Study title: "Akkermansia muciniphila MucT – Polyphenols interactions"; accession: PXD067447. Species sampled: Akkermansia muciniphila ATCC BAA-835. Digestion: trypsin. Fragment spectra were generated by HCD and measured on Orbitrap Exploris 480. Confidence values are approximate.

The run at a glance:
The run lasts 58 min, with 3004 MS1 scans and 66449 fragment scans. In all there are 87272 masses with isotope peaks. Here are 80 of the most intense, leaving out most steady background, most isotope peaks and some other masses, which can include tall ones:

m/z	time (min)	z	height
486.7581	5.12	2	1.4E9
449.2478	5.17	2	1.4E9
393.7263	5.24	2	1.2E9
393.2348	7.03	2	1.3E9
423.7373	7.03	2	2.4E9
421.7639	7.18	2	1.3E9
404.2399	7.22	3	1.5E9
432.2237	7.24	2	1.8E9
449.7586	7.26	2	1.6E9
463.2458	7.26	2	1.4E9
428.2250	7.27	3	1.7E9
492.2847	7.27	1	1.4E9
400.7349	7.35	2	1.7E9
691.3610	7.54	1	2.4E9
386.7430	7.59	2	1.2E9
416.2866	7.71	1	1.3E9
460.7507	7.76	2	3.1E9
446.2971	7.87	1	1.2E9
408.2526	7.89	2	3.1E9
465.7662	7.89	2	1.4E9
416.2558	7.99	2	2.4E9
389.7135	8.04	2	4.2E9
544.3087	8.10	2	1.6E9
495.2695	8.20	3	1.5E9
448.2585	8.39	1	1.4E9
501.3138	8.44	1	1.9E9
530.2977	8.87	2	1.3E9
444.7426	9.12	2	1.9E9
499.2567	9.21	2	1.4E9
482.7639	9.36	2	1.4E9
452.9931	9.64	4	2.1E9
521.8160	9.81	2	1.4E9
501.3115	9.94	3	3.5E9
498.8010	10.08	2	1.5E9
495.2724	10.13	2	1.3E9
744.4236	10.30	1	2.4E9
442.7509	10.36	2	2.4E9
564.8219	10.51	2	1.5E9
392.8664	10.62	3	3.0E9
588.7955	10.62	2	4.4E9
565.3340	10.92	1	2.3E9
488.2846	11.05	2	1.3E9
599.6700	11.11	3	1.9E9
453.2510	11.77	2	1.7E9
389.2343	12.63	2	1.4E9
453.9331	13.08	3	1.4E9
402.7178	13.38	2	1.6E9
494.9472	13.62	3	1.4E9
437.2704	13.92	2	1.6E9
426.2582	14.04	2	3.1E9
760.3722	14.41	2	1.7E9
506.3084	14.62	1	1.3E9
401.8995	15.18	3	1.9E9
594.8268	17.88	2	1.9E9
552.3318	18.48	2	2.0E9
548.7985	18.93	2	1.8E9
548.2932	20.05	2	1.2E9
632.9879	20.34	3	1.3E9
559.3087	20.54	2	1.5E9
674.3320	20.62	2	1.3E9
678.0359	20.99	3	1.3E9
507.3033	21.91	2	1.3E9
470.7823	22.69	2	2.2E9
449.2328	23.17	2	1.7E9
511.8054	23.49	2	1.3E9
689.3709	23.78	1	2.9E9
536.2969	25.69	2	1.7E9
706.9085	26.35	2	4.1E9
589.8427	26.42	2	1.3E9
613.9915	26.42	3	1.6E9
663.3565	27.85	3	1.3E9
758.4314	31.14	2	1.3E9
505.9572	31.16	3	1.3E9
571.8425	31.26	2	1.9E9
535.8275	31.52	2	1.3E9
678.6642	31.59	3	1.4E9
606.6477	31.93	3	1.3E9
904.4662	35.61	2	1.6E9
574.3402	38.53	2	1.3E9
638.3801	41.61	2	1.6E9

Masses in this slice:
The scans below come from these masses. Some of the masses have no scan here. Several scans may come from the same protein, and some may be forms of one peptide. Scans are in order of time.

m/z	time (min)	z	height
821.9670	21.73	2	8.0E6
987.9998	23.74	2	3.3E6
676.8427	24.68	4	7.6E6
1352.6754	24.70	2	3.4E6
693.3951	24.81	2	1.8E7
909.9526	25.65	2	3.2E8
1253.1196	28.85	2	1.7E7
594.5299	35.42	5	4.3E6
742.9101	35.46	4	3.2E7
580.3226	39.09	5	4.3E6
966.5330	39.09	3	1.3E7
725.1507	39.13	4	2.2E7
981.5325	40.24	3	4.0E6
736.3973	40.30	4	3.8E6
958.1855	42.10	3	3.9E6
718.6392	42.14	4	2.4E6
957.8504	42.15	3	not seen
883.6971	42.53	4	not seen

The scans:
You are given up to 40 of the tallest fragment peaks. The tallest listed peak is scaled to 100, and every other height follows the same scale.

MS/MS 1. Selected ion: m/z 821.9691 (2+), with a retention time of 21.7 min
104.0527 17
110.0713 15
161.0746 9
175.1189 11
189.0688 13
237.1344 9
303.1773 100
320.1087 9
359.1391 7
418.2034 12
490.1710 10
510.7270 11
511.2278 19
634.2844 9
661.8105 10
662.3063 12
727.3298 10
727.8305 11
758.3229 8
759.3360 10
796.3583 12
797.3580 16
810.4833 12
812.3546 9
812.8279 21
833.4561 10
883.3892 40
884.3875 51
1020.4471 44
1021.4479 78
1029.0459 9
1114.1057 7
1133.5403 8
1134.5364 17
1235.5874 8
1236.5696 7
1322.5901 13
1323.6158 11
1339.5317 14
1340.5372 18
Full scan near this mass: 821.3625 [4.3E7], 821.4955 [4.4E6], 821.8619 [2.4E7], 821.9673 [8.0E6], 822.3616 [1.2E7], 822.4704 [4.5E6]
Assigned peaks: -
Sequences that fit: no confident match

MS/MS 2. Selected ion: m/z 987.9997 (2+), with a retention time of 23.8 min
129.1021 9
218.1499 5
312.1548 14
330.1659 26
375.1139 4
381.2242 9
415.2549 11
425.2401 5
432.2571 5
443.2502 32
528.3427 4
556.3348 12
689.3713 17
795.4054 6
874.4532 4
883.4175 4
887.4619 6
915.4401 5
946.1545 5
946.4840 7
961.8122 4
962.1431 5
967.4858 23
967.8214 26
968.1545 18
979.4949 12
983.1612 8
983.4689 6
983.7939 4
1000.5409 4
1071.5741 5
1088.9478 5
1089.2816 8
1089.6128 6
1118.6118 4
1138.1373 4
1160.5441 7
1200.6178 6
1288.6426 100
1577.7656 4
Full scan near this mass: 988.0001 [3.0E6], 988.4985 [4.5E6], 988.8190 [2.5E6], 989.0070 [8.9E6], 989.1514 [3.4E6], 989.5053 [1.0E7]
Assigned peaks: y3 +PHK (381.2242), y1-H2O (129.1021), b15-NH3 (1577.7656), prec-NH3++ (979.4949)
Sequences that fit:
  MPAVQEMAHTLAGKEPHK 0.60

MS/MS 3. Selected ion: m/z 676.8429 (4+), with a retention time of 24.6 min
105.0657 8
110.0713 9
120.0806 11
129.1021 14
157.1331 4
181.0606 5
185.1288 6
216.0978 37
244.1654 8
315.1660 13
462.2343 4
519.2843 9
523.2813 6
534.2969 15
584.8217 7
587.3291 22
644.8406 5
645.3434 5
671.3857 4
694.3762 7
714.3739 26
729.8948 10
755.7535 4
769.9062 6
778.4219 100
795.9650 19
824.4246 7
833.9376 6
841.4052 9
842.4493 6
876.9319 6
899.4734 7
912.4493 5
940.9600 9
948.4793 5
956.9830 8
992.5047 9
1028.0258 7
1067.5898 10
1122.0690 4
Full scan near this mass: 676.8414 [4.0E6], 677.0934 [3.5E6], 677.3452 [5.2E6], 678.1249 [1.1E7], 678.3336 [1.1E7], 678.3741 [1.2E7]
Assigned peaks: y9++ (587.3291), y10++ +D (644.8406), y11++ +V (694.3762), y12++ +A (729.8948), y13++ +P (778.4219), y13+++ (519.2843), y14++ +Q (842.4493), y15++ +N (899.4734), y16++ +D (956.9830), y17++ +A (992.5047), y18++ +A (1028.0258), y20++ +ST (1122.0690), b2 +SQ (216.0978), b3 +V (315.1660), b4 +F (462.2343), y1-H2O (129.1021), y13-NH3++ (769.9062), y14-NH3++ (833.9376), b18-H2O++ (948.4793), imm F (120.0806), y10++ iso1 (645.3434)
Sequences that fit:
  SQVFSTAADNQPAVDIRIC[Propionamide]QGERK 0.65

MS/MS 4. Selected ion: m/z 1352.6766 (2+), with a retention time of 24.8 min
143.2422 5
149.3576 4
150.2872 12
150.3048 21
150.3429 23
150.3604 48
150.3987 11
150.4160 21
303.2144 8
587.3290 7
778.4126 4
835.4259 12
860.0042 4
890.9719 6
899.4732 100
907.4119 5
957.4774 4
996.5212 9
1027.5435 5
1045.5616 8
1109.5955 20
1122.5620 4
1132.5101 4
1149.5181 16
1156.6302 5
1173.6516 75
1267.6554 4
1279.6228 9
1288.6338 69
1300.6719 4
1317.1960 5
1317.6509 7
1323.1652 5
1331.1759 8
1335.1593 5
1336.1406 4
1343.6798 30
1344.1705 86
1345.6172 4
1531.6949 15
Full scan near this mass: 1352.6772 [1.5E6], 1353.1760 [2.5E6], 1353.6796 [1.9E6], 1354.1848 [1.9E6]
Assigned peaks: y2 +RK (303.2144), y9 (1173.6516), y13++ (778.4126), y15++ +NQ (899.4732), b9 (907.4119), b11 +NQ (1149.5181), b15 (1531.6949), b18++ +IRI (957.4774), b23++ (1279.6228), y9-NH3 (1156.6302), y15-NH3++ (890.9719), prec-H2O++ (1343.6798), prec-NH3++ (1344.1705)
Sequences that fit:
  SQVFSTAADNQPAVDIRIC[Propionamide]QGERK 0.35

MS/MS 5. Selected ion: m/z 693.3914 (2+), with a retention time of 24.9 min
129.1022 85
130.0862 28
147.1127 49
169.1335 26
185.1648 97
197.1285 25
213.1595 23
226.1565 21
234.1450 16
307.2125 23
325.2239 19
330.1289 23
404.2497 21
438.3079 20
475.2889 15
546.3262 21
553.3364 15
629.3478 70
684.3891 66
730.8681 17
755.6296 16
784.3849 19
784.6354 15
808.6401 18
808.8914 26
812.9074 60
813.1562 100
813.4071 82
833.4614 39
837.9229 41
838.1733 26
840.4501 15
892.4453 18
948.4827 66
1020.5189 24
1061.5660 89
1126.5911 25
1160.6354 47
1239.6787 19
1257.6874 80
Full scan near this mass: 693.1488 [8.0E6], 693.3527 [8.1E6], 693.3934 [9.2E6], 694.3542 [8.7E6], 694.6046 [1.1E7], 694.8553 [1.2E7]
Assigned peaks: y1 +K (147.1127), y4 +SGL (404.2497), y5 +A (475.2889), y6 +A (546.3262), y8 +C[Propionamide]I (833.4614), y9 +D (948.4827), y10 +L (1061.5660), y11 +V (1160.6354), y12 +P (1257.6874), y12++ (629.3478), b2 +KP (226.1565), b3 +V (325.2239), b4 +L (438.3079), b5 +D (553.3364), b11 (1126.5911), b12 +L (1239.6787), y1-H2O (129.1022), y1-NH3 (130.0862), b3-H2O (307.2125), prec-H2O++ (684.3891), int PV-CO (169.1335), int VL-CO (185.1648), int PV (197.1285), int VL (213.1595)
Sequences that fit:
  KPVLDC[Propionamide]IAASGLK 0.75

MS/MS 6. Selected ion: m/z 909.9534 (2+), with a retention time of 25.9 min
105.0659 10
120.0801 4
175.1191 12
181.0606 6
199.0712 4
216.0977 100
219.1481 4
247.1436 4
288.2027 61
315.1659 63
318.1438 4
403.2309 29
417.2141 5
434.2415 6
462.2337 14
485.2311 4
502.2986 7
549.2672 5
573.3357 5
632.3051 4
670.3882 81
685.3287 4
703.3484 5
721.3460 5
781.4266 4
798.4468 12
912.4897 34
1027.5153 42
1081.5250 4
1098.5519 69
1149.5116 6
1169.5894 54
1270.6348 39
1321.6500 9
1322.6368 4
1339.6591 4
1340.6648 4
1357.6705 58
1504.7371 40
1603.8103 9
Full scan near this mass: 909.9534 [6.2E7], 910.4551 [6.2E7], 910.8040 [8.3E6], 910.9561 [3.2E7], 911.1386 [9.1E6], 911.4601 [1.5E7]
Assigned peaks: y1 +R (175.1191), y2 +I (288.2027), y3 +D (403.2309), y4 +V (502.2986), y5 +A (573.3357), y6 +P (670.3882), y7 +Q (798.4468), y8 +N (912.4897), y9 +D (1027.5153), y10 +A (1098.5519), y11 +A (1169.5894), y12 +T (1270.6348), y13 +S (1357.6705), y14 +F (1504.7371), y15 +V (1603.8103), b2 +SQ (216.0977), b3 +V (315.1659), b4 +F (462.2337), b5 +S (549.2672), b7 +TA (721.3460), b11 (1149.5116), y7-NH3 (781.4266), y10-NH3 (1081.5250), y13-H2O (1339.6591), b2-NH3 (199.0712), b6-H2O (632.3051), a4 (434.2415), int VF-CO (219.1481), int VF (247.1436), imm F (120.0801), y13-H2O iso1 (1340.6648)
Sequences that fit:
  SQVFSTAADNQPAVDIR 0.99

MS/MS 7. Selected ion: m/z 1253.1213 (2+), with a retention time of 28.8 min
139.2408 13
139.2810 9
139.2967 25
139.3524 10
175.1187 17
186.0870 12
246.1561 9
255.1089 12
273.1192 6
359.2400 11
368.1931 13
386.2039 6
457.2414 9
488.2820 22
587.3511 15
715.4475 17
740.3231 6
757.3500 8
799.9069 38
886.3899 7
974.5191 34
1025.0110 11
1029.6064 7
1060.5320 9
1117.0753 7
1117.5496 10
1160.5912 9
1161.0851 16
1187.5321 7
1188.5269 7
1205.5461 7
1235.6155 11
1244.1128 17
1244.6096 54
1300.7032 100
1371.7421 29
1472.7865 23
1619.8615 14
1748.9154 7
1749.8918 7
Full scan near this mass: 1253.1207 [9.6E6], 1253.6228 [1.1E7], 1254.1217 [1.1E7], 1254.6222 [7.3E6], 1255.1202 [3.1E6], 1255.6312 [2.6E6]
Assigned peaks: y1 +R (175.1187), y8 (974.5191), y14++ (799.9069), prec-H2O++ (1244.1128), prec-NH3++ (1244.6096)
Sequences that fit:
  SQVFSTAADNQPAVDIRICQGER 0.60

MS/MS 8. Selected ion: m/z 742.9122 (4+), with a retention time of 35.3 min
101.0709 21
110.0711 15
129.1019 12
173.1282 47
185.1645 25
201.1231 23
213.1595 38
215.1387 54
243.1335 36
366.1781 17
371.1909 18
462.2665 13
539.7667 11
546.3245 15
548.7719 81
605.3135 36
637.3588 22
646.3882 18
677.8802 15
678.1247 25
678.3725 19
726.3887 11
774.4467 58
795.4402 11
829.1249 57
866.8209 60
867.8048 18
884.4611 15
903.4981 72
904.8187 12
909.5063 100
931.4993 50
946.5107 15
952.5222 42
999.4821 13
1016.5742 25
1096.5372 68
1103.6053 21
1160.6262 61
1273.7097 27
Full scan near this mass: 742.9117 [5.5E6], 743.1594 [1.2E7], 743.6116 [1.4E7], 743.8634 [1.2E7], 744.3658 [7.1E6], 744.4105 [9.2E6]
Assigned peaks: y6 (546.3245), y11 (1160.6262), y21+++ (795.4402), y22+++ +T (829.1249), y23+++ +L (866.8209), y24+++ +Q (909.5063), y25+++ +E (952.5222), b2 +LE (243.1335), b3 +Q (371.1909), y1-H2O (129.1019), a2 (215.1387), imm Q (101.0709)
Sequences that fit:
  LEQLTEDLLDRTRKPVLDC[Propionamide]IAASGLK 0.30

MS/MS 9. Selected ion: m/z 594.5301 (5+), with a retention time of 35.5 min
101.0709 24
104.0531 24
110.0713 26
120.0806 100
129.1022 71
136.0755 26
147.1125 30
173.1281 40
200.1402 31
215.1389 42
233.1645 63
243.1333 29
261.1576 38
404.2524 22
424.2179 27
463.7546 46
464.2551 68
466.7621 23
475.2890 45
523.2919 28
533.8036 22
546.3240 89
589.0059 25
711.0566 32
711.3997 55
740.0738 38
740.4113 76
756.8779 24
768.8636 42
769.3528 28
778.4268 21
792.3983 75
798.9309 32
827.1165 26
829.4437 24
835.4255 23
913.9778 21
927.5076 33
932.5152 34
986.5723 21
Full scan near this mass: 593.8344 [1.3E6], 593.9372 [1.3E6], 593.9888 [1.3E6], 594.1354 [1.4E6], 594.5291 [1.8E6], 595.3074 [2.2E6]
Assigned peaks: y1 +K (147.1125), y4 +SGL (404.2524), y5 +A (475.2890), y6 +A (546.3240), b2 +LE (243.1333), y1-H2O (129.1022), a2 (215.1389), imm Q (101.0709)
Sequences that fit:
  LEQLTEDLLDRTRKPVLDC[Propionamide]IAASGLK 0.30

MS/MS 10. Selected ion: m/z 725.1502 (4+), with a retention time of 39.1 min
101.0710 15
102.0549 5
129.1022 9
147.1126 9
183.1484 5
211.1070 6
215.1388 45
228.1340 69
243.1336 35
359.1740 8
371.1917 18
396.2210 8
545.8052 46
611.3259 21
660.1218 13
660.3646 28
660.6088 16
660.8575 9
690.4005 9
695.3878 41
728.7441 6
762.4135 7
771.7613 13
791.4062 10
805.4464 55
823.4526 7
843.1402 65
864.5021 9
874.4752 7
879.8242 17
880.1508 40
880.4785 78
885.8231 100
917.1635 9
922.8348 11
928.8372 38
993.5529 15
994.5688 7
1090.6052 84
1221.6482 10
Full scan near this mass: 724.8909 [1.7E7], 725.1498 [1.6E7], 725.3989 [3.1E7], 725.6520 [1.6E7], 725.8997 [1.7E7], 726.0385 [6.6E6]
Assigned peaks: y1 +K (147.1126), y8 (762.4135), y16++ (864.5021), y19+++ +LLD (690.4005), y20+++ +D (728.7441), y21+++ +E (771.7613), y22+++ +T (805.4464), y23+++ +L (843.1402), y24+++ +Q (885.8231), y25+++ +E (928.8372), b2 +LE (243.1336), b3 +Q (371.1917), y1-H2O (129.1022), a2 (215.1388), imm Q (101.0710), imm E (102.0549)
Sequences that fit:
  LEQLTEDLLDRTRKPVLDCIAASGLK 0.90
Likely co-fragmented peptide: LNMPLGQPYLFR [z=2] - b2 (228.1340), b3 (359.1740), y5 (695.3878), y6 (823.4526), y8 (993.5529), y9 (1090.6052), y10 (1221.6482)

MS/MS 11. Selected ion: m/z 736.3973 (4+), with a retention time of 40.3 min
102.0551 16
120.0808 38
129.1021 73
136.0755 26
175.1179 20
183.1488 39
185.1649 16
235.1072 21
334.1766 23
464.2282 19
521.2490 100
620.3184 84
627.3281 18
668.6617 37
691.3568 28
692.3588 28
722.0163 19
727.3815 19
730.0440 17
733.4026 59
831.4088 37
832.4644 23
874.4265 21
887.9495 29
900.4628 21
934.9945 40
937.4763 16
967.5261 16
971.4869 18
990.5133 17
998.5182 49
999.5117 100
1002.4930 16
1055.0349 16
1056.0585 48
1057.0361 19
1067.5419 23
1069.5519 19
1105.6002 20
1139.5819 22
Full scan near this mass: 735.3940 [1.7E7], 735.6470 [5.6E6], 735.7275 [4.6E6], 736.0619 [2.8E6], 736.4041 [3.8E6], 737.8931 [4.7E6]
Assigned peaks: y1 +R (175.1179), y4 +GMT (464.2282), y5 +G (521.2490), y6 +V (620.3184), y7 +L (733.4026), y8 +V (832.4644), b6 (727.3815), b18++ (934.9945), b19++ +E (999.5117), b20++ +L (1056.0585), b21++ +V (1105.6002), b19-H2O++ (990.5133), imm E (102.0551)
Sequences that fit:
  KPVLDC[Propionamide]IAASGLKTGDIDELVLVGGMTR 0.35

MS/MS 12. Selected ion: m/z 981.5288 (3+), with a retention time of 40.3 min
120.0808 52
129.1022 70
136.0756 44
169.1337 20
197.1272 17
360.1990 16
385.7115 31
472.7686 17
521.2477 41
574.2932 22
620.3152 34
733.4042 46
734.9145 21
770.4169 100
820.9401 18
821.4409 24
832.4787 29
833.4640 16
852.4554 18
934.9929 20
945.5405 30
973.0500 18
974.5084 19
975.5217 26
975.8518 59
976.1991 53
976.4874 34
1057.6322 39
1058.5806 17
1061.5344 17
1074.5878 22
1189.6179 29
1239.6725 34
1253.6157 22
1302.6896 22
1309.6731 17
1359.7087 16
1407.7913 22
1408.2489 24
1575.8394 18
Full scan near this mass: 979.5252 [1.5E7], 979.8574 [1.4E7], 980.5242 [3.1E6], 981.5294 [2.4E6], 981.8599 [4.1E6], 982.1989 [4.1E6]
Assigned peaks: y5 (521.2477), y6 +V (620.3152), y7 +L (733.4042), y8 +V (832.4787), y9 +L (945.5405), y10 +E (1074.5878), y11 +D (1189.6179), y12 +I (1302.6896), y16++ (852.4554), y25++ (1309.6731), b12 (1239.6725), b14++ +KT (734.9145), b16++ +GD (820.9401), b18++ +ID (934.9929), prec-H2O+++ (975.5217), prec-NH3+++ (975.8518), b16++ iso1 (821.4409)
Sequences that fit:
  KPVLDC[Propionamide]IAASGLKTGDIDELVLVGGMTR 0.35

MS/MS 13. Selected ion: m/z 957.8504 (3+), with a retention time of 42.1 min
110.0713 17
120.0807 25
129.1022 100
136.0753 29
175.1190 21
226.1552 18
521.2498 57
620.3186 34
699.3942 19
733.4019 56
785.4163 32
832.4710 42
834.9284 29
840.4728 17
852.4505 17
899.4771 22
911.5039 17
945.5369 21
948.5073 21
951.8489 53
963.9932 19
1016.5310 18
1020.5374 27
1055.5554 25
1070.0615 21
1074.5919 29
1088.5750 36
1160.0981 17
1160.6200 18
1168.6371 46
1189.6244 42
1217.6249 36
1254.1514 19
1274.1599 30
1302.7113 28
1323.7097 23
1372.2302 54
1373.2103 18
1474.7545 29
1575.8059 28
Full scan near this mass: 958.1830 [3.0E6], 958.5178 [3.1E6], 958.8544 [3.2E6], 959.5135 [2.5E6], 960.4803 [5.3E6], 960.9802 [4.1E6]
Assigned peaks: y1 +R (175.1190), y5 (521.2498), y6 +V (620.3186), y7 +L (733.4019), y8 +V (832.4710), y10 +EL (1074.5919), y11 +D (1189.6244), y12 +I (1302.7113), y14 +GD (1474.7545), y15 +T (1575.8059), y16++ +K (852.4505), y20++ (1016.5310), y23++ +CIA (1160.0981), y24++ +D (1217.6249), y25++ +L (1274.1599), y26++ +V (1323.7097), y27++ +P (1372.2302), b2 +KP (226.1552), b8 (840.4728), b9 +A (911.5039), b11 +SG (1055.5554), b12 +L (1168.6371), b14++ +KT (699.3942), b16++ +GD (785.4163), b18++ +ID (899.4771), b19++ +E (963.9932), b20++ +L (1020.5374), b21++ +V (1070.0615), prec-H2O+++ (951.8489)
Sequences that fit:
  KPVLDCIAASGLKTGDIDELVLVGGMTR 0.99

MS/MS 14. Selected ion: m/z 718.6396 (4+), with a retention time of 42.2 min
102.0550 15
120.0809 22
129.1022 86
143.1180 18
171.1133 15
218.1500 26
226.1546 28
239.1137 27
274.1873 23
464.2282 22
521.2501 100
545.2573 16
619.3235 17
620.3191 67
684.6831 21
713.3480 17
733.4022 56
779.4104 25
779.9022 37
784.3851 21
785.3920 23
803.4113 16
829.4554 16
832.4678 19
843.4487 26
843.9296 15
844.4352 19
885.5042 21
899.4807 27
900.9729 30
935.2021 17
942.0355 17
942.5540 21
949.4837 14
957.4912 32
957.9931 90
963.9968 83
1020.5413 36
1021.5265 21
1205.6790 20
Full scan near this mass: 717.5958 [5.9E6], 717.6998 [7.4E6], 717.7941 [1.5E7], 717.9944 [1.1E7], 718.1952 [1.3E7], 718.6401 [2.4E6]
The same neutral mass as scan 13, at another charge and at about the same time. Recurring here: that scan's b2, b18++, b19++, b20++, y5, y6, y7 and y8.
Assigned peaks: y4 (464.2282), y5 +G (521.2501), y6 +V (620.3191), y7 +L (733.4022), y8 +V (832.4678), b2 +KP (226.1546), b18++ (899.4807), b19++ +E (963.9968), b20++ +L (1020.5413), y16-H2O++ (843.4487), int GL-CO (143.1180), int GL (171.1133), imm E (102.0550)
Sequences that fit:
  KPVLDCIAASGLKTGDIDELVLVGGMTR 0.90

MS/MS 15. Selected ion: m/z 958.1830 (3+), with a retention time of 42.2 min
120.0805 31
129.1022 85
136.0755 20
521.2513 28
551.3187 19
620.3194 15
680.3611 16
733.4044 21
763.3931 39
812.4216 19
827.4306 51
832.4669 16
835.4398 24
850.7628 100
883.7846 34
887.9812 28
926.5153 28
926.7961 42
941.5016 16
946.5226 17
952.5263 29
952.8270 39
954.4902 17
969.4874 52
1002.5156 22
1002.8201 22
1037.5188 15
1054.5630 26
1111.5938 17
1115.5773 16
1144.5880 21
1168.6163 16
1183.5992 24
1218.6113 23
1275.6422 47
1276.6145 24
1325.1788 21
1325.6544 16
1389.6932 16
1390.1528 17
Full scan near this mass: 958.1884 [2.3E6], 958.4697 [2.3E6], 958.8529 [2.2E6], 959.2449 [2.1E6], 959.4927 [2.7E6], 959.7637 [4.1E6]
Assigned peaks: y5 (521.2513), y6 +V (620.3194), y7 +L (733.4044), y8 +V (832.4669)
Sequences that fit:
  KPVLDCIAASGLKTGDIDELVLVGGMTR selected as M+1 0.60

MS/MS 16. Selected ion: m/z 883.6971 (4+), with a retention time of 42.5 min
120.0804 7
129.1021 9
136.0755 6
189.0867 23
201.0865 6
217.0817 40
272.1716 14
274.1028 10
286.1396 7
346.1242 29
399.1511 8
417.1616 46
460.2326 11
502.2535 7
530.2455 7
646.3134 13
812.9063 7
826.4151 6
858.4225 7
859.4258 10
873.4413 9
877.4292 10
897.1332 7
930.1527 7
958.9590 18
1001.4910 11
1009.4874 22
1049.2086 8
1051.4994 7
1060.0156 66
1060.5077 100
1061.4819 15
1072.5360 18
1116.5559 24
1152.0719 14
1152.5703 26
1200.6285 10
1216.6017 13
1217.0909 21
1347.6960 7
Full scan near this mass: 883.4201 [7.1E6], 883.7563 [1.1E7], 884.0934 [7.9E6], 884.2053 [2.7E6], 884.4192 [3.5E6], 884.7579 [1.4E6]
Assigned peaks: y20++ (1116.5559), y23+++ +GGM (826.4151), y24+++ +V (859.4258), y25+++ +L (897.1332), y26+++ +V (930.1527), y29+++ +DEL (1049.2086), b3 +TGD (274.1028), y1-H2O (129.1021)
Sequences that fit:
  TGDIDELVLVGGMTRMPAVQEMAHTLAGKEPHK 0.60
Likely co-fragmented peptide: SEEAITTYENYFKAQNLWGMPR [z=3] - b2 (217.0817), y2 (272.1716), b3 (346.1242), b4 (417.1616), y4 (460.2326), b5 (530.2455), y5 (646.3134), y7 (873.4413), y9 (1072.5360), y10 (1200.6285), y11 (1347.6960)

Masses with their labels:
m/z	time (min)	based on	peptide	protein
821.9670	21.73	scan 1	unknown	-
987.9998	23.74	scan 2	MPAVQEMAHTLAGKEPHK (uncertain)	dnaK, if the peptide is right
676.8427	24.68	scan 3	SQVFSTAADNQPAVDIRIC[Propionamide]QGERK (uncertain)	dnaK, if the peptide is right
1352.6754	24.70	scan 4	SQVFSTAADNQPAVDIRIC[Propionamide]QGERK (only a guess)	dnaK, if the peptide is right
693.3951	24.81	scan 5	KPVLDC[Propionamide]IAASGLK (uncertain)	dnaK, if the peptide is right
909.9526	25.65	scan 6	SQVFSTAADNQPAVDIR	dnaK
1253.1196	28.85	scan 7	SQVFSTAADNQPAVDIRICQGER (uncertain)	dnaK, if the peptide is right
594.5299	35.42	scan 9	LEQLTEDLLDRTRKPVLDC[Propionamide]IAASGLK (only a guess)	dnaK, if the peptide is right
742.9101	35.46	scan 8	LEQLTEDLLDRTRKPVLDC[Propionamide]IAASGLK (only a guess)	dnaK, if the peptide is right
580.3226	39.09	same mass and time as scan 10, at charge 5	LEQLTEDLLDRTRKPVLDCIAASGLK	dnaK
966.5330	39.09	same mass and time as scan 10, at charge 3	LEQLTEDLLDRTRKPVLDCIAASGLK	dnaK
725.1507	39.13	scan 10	LEQLTEDLLDRTRKPVLDCIAASGLK	dnaK
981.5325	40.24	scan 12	KPVLDC[Propionamide]IAASGLKTGDIDELVLVGGMTR (only a guess)	dnaK, if the peptide is right
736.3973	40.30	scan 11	KPVLDC[Propionamide]IAASGLKTGDIDELVLVGGMTR (only a guess)	dnaK, if the peptide is right
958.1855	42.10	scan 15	KPVLDCIAASGLKTGDIDELVLVGGMTR selected as M+1 (uncertain)	dnaK, if the peptide is right
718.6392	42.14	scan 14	KPVLDCIAASGLKTGDIDELVLVGGMTR	dnaK
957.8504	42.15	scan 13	KPVLDCIAASGLKTGDIDELVLVGGMTR	dnaK
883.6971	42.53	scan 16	TGDIDELVLVGGMTRMPAVQEMAHTLAGKEPHK (uncertain)	dnaK, if the peptide is right

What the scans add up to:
- Scans 6, 10, 13 and 14: 3 peptides of Chaperone protein DnaK (dnaK, B2UKV6). These scans cover residues 302-342 and 420-436 of its 642 residues. Scans 2, 3, 4, 5, 7, 8, 9, 11, 12, 15 and 16 may belong here too.